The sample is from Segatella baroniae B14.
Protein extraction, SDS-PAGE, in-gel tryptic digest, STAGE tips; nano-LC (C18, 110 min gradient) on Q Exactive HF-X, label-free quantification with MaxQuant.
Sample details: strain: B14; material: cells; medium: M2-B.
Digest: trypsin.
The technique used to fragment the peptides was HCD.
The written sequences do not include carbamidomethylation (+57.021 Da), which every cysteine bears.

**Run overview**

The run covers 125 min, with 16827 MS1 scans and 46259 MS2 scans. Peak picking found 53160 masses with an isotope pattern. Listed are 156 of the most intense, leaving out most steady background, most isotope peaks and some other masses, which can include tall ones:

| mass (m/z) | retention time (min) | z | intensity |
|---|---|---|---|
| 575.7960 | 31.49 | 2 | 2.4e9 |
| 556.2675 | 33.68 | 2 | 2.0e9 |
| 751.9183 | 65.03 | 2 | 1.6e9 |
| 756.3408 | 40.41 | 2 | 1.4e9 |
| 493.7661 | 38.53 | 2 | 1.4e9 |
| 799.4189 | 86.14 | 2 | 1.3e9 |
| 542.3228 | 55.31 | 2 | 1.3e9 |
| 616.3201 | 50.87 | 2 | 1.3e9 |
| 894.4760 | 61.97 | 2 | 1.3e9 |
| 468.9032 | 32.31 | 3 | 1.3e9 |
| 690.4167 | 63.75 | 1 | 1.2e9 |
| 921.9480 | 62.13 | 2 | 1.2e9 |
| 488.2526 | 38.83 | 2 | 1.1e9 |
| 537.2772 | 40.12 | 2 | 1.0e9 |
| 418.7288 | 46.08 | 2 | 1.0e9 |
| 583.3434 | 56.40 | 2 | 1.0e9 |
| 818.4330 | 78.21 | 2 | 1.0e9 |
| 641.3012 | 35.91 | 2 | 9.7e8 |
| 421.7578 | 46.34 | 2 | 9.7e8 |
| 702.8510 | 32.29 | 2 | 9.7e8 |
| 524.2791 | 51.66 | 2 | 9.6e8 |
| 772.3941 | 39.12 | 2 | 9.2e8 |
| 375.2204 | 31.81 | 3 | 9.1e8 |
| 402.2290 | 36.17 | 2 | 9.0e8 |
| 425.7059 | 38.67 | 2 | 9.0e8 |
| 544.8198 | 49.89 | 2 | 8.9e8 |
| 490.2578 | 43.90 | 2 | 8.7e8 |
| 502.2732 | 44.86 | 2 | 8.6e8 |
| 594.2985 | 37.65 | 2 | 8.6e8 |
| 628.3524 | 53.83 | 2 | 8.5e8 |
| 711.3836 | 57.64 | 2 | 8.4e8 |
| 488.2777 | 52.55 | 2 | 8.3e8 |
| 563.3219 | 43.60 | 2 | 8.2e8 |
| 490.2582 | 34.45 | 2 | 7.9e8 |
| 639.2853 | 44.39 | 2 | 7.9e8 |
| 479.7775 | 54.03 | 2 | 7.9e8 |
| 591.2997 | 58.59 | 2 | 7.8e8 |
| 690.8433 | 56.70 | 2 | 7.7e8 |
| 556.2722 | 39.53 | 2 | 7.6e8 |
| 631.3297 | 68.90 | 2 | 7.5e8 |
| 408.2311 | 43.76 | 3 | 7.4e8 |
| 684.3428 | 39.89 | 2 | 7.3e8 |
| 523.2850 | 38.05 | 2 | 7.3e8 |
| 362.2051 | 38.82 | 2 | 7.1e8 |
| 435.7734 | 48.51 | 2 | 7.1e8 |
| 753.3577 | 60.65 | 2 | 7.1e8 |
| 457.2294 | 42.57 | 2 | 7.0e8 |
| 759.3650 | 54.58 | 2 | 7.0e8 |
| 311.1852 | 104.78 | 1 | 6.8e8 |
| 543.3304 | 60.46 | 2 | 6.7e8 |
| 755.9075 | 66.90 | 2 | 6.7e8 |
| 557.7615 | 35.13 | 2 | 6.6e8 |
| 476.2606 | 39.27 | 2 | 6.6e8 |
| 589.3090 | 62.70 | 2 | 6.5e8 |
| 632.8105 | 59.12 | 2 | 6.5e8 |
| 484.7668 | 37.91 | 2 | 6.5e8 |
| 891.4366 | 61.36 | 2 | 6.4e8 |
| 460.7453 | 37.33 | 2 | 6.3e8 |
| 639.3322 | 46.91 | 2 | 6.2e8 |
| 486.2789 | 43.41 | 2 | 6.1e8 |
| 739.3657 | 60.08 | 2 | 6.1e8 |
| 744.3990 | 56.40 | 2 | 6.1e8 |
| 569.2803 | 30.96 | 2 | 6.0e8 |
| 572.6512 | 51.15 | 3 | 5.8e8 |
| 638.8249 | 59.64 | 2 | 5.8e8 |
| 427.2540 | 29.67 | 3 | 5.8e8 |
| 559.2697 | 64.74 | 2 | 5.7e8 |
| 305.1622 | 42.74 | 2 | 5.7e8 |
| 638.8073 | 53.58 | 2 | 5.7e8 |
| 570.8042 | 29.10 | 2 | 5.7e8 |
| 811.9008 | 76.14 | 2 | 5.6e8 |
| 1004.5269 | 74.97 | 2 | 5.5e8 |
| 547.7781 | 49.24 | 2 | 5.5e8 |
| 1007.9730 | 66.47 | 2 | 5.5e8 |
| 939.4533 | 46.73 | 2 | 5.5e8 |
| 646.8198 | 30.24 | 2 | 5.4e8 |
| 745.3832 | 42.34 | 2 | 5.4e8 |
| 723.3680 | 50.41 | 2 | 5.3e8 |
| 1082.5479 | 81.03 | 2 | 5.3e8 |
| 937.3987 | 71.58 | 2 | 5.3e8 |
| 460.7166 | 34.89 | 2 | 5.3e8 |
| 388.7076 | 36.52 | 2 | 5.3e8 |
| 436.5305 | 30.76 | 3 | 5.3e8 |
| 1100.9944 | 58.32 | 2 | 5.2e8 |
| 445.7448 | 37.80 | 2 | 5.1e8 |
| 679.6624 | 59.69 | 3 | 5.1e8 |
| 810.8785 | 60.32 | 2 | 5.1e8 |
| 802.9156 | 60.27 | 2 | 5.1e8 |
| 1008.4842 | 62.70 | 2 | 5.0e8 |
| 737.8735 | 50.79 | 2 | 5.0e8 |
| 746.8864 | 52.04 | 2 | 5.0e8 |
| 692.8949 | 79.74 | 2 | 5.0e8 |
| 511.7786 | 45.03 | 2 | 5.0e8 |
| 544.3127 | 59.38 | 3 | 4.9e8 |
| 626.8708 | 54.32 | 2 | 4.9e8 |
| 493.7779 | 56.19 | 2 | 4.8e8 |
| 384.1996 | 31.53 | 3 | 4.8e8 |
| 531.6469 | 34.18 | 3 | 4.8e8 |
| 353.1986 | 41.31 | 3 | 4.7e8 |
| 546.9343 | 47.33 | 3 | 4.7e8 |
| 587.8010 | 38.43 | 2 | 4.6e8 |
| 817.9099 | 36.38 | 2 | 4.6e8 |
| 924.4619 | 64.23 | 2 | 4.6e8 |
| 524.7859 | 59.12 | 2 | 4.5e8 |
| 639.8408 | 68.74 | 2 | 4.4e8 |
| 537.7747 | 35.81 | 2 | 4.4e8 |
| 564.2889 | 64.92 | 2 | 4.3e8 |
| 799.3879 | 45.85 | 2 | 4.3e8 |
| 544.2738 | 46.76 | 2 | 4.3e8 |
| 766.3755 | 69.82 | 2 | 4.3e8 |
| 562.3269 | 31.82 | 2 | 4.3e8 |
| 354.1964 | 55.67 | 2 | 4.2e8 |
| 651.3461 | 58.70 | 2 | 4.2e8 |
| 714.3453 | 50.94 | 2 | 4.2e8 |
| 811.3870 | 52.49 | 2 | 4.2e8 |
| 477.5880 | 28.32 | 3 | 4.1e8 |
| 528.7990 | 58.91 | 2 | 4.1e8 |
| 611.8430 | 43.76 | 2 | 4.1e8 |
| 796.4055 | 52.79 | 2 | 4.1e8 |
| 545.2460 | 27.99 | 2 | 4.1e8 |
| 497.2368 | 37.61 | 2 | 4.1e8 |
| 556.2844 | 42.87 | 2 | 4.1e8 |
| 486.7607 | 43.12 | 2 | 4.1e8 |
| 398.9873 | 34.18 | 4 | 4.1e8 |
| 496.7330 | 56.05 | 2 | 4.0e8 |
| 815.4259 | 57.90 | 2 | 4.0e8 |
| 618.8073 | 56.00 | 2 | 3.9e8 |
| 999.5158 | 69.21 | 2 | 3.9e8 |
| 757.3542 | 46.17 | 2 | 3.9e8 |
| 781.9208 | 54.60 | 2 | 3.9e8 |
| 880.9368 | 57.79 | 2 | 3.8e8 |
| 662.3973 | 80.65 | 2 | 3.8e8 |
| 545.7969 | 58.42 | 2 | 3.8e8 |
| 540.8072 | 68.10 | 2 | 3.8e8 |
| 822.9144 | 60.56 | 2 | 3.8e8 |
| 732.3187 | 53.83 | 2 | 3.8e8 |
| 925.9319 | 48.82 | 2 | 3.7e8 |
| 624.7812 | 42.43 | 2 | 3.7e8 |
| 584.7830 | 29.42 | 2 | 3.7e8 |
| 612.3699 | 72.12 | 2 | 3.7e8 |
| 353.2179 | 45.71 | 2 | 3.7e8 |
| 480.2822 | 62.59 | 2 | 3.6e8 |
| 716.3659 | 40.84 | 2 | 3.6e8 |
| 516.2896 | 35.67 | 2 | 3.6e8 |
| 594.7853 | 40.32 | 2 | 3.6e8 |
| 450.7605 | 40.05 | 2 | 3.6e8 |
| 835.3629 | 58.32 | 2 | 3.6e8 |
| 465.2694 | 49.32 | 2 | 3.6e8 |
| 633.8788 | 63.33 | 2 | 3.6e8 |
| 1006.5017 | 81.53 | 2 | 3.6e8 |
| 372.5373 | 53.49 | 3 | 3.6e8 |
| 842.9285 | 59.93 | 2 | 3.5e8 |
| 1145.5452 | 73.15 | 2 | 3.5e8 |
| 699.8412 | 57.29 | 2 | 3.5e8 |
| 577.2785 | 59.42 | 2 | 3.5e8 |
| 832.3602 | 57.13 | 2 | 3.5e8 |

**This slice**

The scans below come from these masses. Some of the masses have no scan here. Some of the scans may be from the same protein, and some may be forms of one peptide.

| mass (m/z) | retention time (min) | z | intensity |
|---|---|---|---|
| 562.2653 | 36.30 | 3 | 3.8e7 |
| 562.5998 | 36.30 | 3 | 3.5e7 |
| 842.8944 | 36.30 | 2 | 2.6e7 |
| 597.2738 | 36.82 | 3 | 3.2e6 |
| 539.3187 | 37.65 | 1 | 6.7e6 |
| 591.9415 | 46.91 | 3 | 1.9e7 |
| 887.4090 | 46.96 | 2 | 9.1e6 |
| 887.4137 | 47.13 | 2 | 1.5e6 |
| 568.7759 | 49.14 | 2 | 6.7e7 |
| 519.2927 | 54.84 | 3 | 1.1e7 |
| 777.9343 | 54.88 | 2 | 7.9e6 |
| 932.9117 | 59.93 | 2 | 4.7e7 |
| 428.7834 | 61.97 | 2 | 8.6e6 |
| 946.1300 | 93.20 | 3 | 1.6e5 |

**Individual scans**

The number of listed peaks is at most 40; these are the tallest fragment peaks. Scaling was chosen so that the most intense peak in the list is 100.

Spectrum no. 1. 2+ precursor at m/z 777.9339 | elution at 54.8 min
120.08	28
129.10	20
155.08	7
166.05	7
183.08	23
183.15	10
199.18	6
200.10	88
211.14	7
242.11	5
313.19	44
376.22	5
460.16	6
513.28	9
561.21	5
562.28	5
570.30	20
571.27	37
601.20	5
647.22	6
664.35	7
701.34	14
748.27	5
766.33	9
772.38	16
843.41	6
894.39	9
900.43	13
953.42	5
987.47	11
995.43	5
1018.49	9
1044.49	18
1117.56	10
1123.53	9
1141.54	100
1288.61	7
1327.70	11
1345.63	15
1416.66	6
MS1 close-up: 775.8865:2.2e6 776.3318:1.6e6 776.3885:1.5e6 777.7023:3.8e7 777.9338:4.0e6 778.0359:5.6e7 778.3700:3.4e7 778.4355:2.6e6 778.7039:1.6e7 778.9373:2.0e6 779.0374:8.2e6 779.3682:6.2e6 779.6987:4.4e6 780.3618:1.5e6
Peptide candidates:
1) VKPIVSNNWEIGAK, tentative
Fragment assignments: 1018.49 = y9 | 1117.56 = y10 | 1327.70 = y12 | 664.35 = y12++ | 129.10 = y1-H2O | 211.14 = b2-NH3
Probable second peptide in the scan: AQLLTGCGNAGFPGSGAAMGHQTK/3 at m/z 777.70, with 200.10 = b2 | 313.19 = b3 | 376.22 = y3 | 513.28 = y4 | 570.30 = y5 | 701.34 = y6 | 772.38 = y7 | 843.41 = y8 | 900.43 = y9 | 987.47 = y10 | 1044.49 = y11 | 1141.54 = y12 | 1288.61 = y13 | 1345.63 = y14 | 1416.66 = y15

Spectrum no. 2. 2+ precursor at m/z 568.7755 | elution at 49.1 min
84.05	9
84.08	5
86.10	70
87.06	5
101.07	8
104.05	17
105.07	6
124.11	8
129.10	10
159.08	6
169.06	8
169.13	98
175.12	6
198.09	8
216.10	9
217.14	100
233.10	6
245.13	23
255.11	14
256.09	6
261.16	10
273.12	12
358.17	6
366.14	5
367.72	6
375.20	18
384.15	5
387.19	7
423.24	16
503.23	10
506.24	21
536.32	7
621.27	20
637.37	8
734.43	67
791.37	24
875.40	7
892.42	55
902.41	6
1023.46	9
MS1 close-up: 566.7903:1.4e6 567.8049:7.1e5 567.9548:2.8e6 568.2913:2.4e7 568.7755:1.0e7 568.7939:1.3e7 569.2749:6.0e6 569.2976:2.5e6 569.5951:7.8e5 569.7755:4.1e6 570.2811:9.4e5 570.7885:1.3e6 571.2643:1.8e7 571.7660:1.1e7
Peptide candidates:
1) IMTGLDMNNK, firm
Fragment assignments: 261.16 = y2 | 375.20 = y3 | 506.24 = y4 | 621.27 = y5 | 791.37 = y7 | 892.42 = y8 | 1023.46 = y9 | 245.13 = b2 | 129.10 = y1-H2O | 358.17 = y3-NH3 | 387.19 = y7-H2O++ | 875.40 = y8-NH3 | 503.23 = y9-H2O++ | 217.14 = a2 | 159.08 = int. TG | 233.10 = int. MT | 84.08 = Imm-K-NH3 | 86.10 = Imm-L/I | 87.06 = Imm-N | 104.05 = Imm-M
Probable second peptide in the scan: EGSQPTITFR/2 at m/z 568.29, with 175.12 = y1 | 423.24 = y3 | 536.32 = y4 | 637.37 = y5 | 734.43 = y6

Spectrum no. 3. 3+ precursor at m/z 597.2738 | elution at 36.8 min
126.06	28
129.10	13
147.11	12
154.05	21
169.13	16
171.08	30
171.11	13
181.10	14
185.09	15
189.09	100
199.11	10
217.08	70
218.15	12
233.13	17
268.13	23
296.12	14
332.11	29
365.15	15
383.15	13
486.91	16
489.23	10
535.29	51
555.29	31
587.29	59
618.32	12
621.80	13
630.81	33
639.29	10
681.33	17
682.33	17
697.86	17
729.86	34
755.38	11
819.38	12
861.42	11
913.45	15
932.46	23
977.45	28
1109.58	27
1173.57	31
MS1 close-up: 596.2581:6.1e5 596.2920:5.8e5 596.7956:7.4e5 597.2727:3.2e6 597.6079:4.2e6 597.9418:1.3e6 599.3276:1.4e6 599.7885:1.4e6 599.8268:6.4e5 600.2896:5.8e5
Peptide candidates:
1) SEDPTSPVGTHM(+15.99)PGYAK, firm
Fragment assignments: 147.11 = y1 | 218.15 = y2 | 535.29 = y5 | 682.33 = y6 | 819.38 = y7 | 977.45 = y9 | 489.23 = y9++ | 1173.57 = y11 | 587.29 = y11++ | 630.81 = y12++ | 681.33 = y13++ | 729.86 = y14++ | 486.91 = y14+++ | 217.08 = b2 | 332.11 = b3 | 129.10 = y1-H2O | 618.32 = y6-CH4SO | 913.45 = y9-CH4SO | 1109.58 = y11-CH4SO | 555.29 = y11-CH4SO++ | 621.80 = y12-H2O++ | 697.86 = y14-CH4SO++ | 189.09 = a2 | 171.11 = int. PT-CO | 181.10 = int. PT-H2O | 185.09 = int. SP | 199.11 = int. PT | 639.29 = int. PVGTHM(+15.99)

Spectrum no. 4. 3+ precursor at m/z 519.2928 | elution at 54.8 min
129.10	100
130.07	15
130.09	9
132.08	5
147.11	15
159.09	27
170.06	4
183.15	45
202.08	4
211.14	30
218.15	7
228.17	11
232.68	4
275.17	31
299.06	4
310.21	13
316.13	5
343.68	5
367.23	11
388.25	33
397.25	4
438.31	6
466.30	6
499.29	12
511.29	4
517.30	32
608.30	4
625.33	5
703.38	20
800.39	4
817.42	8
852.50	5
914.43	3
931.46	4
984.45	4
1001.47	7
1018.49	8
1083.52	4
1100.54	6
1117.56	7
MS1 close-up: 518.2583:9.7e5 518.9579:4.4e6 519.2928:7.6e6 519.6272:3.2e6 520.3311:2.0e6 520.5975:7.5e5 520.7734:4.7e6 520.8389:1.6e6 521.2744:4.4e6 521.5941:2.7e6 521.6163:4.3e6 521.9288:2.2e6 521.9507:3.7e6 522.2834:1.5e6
Peptide candidates:
1) VKPIVSNNWEIGAK isolated at M+1, firm
Fragment assignments: 147.11 = y1 | 218.15 = y2 | 275.17 = y3 | 388.25 = y4 | 517.30 = y5 | 703.38 = y6 | 817.42 = y7 | 931.46 = y8 | 1018.49 = y9 | 1117.56 = y10 | 228.17 = b2 | 438.31 = b4 | 852.50 = b8 | 129.10 = y1-H2O | 130.09 = y1-NH3 | 499.29 = y5-H2O | 343.68 = y6-NH3++ | 800.39 = y7-NH3 | 914.43 = y8-NH3 | 1001.47 = y9-NH3 | 1100.54 = y10-NH3 | 211.14 = b2-NH3 | 202.08 = int. SN | 310.21 = int. PIV | 316.13 = int. WE | 397.25 = int. PIVS | 511.29 = int. PIVSN | 625.33 = int. PIVSNN | 159.09 = Imm-W

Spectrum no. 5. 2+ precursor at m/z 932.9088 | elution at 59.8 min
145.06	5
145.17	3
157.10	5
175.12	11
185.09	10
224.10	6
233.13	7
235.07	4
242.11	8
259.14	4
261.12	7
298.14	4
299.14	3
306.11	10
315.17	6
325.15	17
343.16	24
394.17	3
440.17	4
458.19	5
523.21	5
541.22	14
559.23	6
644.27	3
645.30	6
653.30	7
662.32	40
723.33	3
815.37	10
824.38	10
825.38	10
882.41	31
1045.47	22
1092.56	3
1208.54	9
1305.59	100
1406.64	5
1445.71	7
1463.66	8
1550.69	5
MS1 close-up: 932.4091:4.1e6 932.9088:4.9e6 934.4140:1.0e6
Peptide candidates:
1) DTPSGTPYYGYPQFDR isolated at M+1, firm
Fragment assignments: 175.12 = y1 | 662.32 = y5 | 825.38 = y6 | 882.41 = y7 | 1045.47 = y8 | 1208.54 = y9 | 1305.59 = y10 | 653.30 = y10++ | 1406.64 = y11 | 1463.66 = y12 | 1550.69 = y13 | 824.38 = y14++ | 458.19 = b5 | 559.23 = b6 | 645.30 = y5-NH3 | 723.33 = y12-H2O++ | 815.37 = y14-H2O++ | 541.22 = b6-H2O | 145.06 = int. SG | 157.10 = int. PS-CO | 185.09 = int. PS | 224.10 = int. PSG-H2O | 233.13 = int. PY-CO | 242.11 = int. PSG | 261.12 = int. PY | 343.16 = int. TPSG | 644.27 = int. PYYGY

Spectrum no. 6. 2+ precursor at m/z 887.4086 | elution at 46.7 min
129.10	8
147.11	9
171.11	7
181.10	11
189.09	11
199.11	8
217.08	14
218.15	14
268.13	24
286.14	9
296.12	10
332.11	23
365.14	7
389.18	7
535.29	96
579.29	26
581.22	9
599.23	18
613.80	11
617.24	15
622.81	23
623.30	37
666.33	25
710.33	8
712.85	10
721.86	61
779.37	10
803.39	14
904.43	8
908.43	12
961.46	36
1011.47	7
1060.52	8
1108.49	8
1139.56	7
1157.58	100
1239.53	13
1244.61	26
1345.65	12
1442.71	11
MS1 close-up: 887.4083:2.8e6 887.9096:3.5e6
Relative to scan 3, the neutral mass is about 16.00 Da lighter. Recurring here: scan 3's b2, b3, y1, y2 and y5. Moved by the same mass, divided by the ion's charge: scan 3's y6 to 666.33, y7 to 803.39, y9 to 961.46, y11 to 1157.58, y11++ to 579.29.
Peptide candidates:
1) SEDPTSPVGTHMPGYAK, firm
Fragment assignments: 147.11 = y1 | 218.15 = y2 | 535.29 = y5 | 666.33 = y6 | 803.39 = y7 | 904.43 = y8 | 961.46 = y9 | 1060.52 = y10 | 1157.58 = y11 | 579.29 = y11++ | 1244.61 = y12 | 622.81 = y12++ | 1345.65 = y13 | 1442.71 = y14 | 721.86 = y14++ | 779.37 = y15++ | 217.08 = b2 | 332.11 = b3 | 617.24 = b6 | 1108.49 = b11 | 1239.53 = b12 | 129.10 = y1-H2O | 1139.56 = y11-H2O | 613.80 = y12-H2O++ | 712.85 = y14-H2O++ | 599.23 = b6-H2O | 189.09 = a2 | 171.11 = int. PT-CO | 181.10 = int. PT-H2O | 199.11 = int. PT | 268.13 = int. PTS-H2O | 286.14 = int. PTS | 389.18 = int. PGYA | 623.30 = int. PVGTHM

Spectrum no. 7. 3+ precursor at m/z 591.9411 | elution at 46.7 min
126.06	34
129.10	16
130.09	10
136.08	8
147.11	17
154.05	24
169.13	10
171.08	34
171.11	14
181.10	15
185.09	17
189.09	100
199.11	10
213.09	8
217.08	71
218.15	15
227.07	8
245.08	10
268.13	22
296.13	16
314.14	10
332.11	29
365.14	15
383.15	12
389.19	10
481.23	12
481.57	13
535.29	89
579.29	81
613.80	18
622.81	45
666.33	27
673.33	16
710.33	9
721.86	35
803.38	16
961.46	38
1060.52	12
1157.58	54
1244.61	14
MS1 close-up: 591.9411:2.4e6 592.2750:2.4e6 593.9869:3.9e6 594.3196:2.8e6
Same neutral mass as scan 6, in a different charge state and at about the same time. The peaks in common include scan 6's y7, y9, y10, y11, y11++, y12, y12++ and y14++.
Peptide candidates:
1) SEDPTSPVGTHMPGYAK, firm
Fragment assignments: 147.11 = y1 | 218.15 = y2 | 535.29 = y5 | 666.33 = y6 | 803.38 = y7 | 961.46 = y9 | 481.23 = y9++ | 1060.52 = y10 | 1157.58 = y11 | 579.29 = y11++ | 1244.61 = y12 | 622.81 = y12++ | 673.33 = y13++ | 721.86 = y14++ | 481.57 = y14+++ | 217.08 = b2 | 332.11 = b3 | 129.10 = y1-H2O | 130.09 = y1-NH3 | 613.80 = y12-H2O++ | 189.09 = a2 | 171.11 = int. PT-CO | 181.10 = int. PT-H2O | 185.09 = int. SP | 199.11 = int. PT | 213.09 = int. DP | 227.07 = int. ED-H2O | 245.08 = int. ED | 296.13 = int. DPT-H2O | 314.14 = int. DPT | 136.08 = Imm-Y

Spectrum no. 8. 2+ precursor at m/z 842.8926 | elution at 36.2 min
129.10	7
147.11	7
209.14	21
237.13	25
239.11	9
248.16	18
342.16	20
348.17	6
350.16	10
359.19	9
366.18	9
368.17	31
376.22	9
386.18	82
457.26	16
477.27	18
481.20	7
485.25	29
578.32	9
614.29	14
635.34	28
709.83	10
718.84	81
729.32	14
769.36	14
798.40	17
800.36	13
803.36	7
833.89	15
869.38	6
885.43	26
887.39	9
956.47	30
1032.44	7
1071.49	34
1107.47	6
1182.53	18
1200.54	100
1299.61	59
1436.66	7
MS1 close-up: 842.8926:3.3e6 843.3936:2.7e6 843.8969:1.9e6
Peptide candidates:
1) FTHVEDASYGTTQTK, firm
Fragment assignments: 147.11 = y1 | 248.16 = y2 | 376.22 = y3 | 477.27 = y4 | 578.32 = y5 | 635.34 = y6 | 798.40 = y7 | 885.43 = y8 | 956.47 = y9 | 1071.49 = y10 | 1200.54 = y11 | 1299.61 = y12 | 1436.66 = y13 | 718.84 = y13++ | 769.36 = y14++ | 386.18 = b3 | 485.25 = b4 | 614.29 = b5 | 729.32 = b6 | 800.36 = b7 | 887.39 = b8 | 1107.47 = b10 | 129.10 = y1-H2O | 359.19 = y3-NH3 | 1182.53 = y11-H2O | 709.83 = y13-H2O++ | 368.17 = b3-H2O | 869.38 = b8-H2O | 1032.44 = b9-H2O | 457.26 = a4 | 833.89 = precursor-H2O++ | 209.14 = int. HV-CO | 237.13 = int. HV | 239.11 = int. TH | 348.17 = int. HVE-H2O | 366.18 = int. HVE | 481.20 = int. HVED

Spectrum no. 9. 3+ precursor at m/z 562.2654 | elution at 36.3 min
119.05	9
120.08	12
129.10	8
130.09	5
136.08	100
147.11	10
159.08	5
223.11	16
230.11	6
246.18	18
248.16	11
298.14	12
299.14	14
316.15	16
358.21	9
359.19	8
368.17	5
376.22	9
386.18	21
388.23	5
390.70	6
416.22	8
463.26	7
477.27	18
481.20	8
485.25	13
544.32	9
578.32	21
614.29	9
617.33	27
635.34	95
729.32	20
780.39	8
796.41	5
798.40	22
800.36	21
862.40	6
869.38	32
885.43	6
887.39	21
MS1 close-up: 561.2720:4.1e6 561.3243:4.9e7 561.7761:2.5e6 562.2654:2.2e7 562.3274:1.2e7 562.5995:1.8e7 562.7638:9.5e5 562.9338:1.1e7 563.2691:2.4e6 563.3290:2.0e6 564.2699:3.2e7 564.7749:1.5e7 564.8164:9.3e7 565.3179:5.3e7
Same neutral mass as scan 8, at another charge and at about the same time. Shared peaks include that scan's y1, y2, y3, y4, y5, y6, y7 and y8.
Peptide candidates:
1) FTHVEDASYGTTQTK, firm
Fragment assignments: 147.11 = y1 | 248.16 = y2 | 376.22 = y3 | 477.27 = y4 | 578.32 = y5 | 635.34 = y6 | 798.40 = y7 | 885.43 = y8 | 386.18 = b3 | 485.25 = b4 | 614.29 = b5 | 729.32 = b6 | 800.36 = b7 | 887.39 = b8 | 129.10 = y1-H2O | 130.09 = y1-NH3 | 358.21 = y3-H2O | 359.19 = y3-NH3 | 617.33 = y6-H2O | 780.39 = y7-H2O | 390.70 = y7-H2O++ | 368.17 = b3-H2O | 869.38 = b8-H2O | 159.08 = int. AS | 230.11 = int. TQ | 481.20 = int. HVED | 120.08 = Imm-F | 136.08 = Imm-Y

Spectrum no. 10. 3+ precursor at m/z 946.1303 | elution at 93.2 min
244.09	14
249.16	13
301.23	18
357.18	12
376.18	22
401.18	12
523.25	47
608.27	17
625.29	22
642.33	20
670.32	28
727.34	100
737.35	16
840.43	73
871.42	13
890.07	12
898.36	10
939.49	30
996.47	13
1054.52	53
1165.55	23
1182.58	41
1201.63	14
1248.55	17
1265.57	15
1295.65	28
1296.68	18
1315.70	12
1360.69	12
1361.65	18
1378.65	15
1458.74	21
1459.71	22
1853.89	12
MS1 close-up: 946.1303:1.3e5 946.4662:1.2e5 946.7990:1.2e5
Peptide candidates:
1) ANNTQITQSSYGLYLQDVLGFFNDK, firm
Fragment assignments: 376.18 = y3 | 523.25 = y4 | 670.32 = y5 | 727.34 = y6 | 840.43 = y7 | 939.49 = y8 | 1054.52 = y9 | 1182.58 = y10 | 1295.65 = y11 | 1458.74 = y12 | 401.18 = b4 | 642.33 = b6 | 871.42 = b8 | 1265.57 = b12 | 1378.65 = b13 | 1165.55 = y10-NH3 | 625.29 = b6-NH3 | 1248.55 = b12-NH3 | 1361.65 = b13-NH3 | 244.09 = int. QD | 357.18 = int. LQD

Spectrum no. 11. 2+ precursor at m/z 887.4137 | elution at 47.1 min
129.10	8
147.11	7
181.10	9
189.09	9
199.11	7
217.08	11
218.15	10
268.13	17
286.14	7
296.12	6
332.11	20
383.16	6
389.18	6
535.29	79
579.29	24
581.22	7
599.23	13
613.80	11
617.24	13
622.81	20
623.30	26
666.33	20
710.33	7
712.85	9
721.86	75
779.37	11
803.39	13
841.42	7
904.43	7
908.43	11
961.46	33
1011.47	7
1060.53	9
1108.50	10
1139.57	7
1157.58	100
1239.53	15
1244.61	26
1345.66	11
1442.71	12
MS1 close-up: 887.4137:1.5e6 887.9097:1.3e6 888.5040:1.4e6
The same precursor as scan 6 and at about the same time. Recurring here: scan 6's y11, y11++, y12, y12++, y13, y14, y14++ and y15++.
Peptide candidates:
1) SEDPTSPVGTHMPGYAK, good
Fragment assignments: 147.11 = y1 | 218.15 = y2 | 535.29 = y5 | 666.33 = y6 | 803.39 = y7 | 904.43 = y8 | 961.46 = y9 | 1060.53 = y10 | 1157.58 = y11 | 579.29 = y11++ | 1244.61 = y12 | 622.81 = y12++ | 1345.66 = y13 | 1442.71 = y14 | 721.86 = y14++ | 779.37 = y15++ | 217.08 = b2 | 332.11 = b3 | 617.24 = b6 | 1108.50 = b11 | 1239.53 = b12 | 129.10 = y1-H2O | 1139.57 = y11-H2O | 613.80 = y12-H2O++ | 712.85 = y14-H2O++ | 599.23 = b6-H2O | 189.09 = a2 | 181.10 = int. PT-H2O | 199.11 = int. PT | 268.13 = int. PTS-H2O | 286.14 = int. PTS | 389.18 = int. PGYA

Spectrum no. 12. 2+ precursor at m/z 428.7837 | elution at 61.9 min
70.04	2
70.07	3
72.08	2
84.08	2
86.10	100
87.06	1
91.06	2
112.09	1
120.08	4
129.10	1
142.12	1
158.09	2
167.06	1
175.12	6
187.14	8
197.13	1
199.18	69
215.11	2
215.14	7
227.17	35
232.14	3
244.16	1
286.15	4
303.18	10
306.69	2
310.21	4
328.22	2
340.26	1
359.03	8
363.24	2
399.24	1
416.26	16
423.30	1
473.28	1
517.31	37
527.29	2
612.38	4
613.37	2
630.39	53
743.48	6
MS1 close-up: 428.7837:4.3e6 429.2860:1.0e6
Peptide candidates:
1) LLLTLAGR, firm
Fragment assignments: 175.12 = y1 | 232.14 = y2 | 303.18 = y3 | 416.26 = y4 | 517.31 = y5 | 630.39 = y6 | 743.48 = y7 | 227.17 = b2 | 340.26 = b3 | 158.09 = y1-NH3 | 215.11 = y2-NH3 | 286.15 = y3-NH3 | 612.38 = y6-H2O | 306.69 = y6-H2O++ | 363.24 = y7-H2O++ | 423.30 = b4-H2O | 199.18 = a2 | 187.14 = int. LT-CO | 197.13 = int. LT-H2O | 215.14 = int. LT | 310.21 = int. LLT-H2O | 328.22 = int. LLT | 86.10 = Imm-L/I | 112.09 = Imm-R-NH3

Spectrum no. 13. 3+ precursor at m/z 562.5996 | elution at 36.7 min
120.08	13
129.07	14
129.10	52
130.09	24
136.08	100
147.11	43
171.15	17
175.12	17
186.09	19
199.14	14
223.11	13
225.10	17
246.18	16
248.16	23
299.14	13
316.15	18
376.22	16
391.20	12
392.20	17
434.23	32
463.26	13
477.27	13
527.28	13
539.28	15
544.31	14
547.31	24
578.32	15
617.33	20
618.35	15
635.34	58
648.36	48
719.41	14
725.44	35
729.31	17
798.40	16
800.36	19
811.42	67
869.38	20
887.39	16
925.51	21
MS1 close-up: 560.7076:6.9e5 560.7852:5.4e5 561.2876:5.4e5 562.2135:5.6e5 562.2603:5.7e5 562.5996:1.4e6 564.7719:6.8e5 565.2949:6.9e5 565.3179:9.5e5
Peptide candidates:
1) FTHVEDASYGTTQTK isolated at M+1, firm
Fragment assignments: 147.11 = y1 | 248.16 = y2 | 376.22 = y3 | 477.27 = y4 | 578.32 = y5 | 635.34 = y6 | 798.40 = y7 | 800.36 = b7 | 887.39 = b8 | 129.10 = y1-H2O | 130.09 = y1-NH3 | 617.33 = y6-H2O | 869.38 = b8-H2O | 120.08 = Imm-F | 136.08 = Imm-Y

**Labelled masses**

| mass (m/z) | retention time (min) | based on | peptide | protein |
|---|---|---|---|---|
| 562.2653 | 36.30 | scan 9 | FTHVEDASYGTTQTK | TonB-dependent siderophore receptor (D8DUF8) |
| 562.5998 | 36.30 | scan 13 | FTHVEDASYGTTQTK isolated at M+1 | TonB-dependent siderophore receptor (D8DUF8) |
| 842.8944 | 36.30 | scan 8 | FTHVEDASYGTTQTK | TonB-dependent siderophore receptor (D8DUF8) |
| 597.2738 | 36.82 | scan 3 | SEDPTSPVGTHM(+15.99)PGYAK | TonB-dependent siderophore receptor (D8DUF8) |
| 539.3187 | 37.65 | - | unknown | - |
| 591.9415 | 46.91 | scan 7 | SEDPTSPVGTHMPGYAK | TonB-dependent siderophore receptor (D8DUF8) |
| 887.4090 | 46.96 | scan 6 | SEDPTSPVGTHMPGYAK | TonB-dependent siderophore receptor (D8DUF8) |
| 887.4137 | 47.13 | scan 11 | SEDPTSPVGTHMPGYAK | TonB-dependent siderophore receptor (D8DUF8) |
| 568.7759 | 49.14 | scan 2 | IMTGLDMNNK | TonB-dependent siderophore receptor (D8DUF8) |
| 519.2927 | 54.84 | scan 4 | VKPIVSNNWEIGAK isolated at M+1 | TonB-dependent siderophore receptor (D8DUF8) |
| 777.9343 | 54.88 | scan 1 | VKPIVSNNWEIGAK (uncertain) | TonB-dependent siderophore receptor (D8DUF8), if the peptide is right |
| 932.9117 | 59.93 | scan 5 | DTPSGTPYYGYPQFDR isolated at M+1 | TonB-dependent siderophore receptor (D8DUF8) |
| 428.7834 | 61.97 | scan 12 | LLLTLAGR | TonB-dependent siderophore receptor (D8DUF8) |
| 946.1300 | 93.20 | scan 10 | ANNTQITQSSYGLYLQDVLGFFNDK | TonB-dependent siderophore receptor (D8DUF8) |

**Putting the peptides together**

- Scans 2, 3, 4, 5, 6, 7, 8, 9, 10, 11, 12 and 13: 7 peptides of TonB-dependent siderophore receptor (PBR_0438, D8DUF8, Segatella baroniae). These scans cover residues 377-386, 409-424, 432-479, 520-533 and 608-624 of its 728 residues. Scan 1 may belong here too.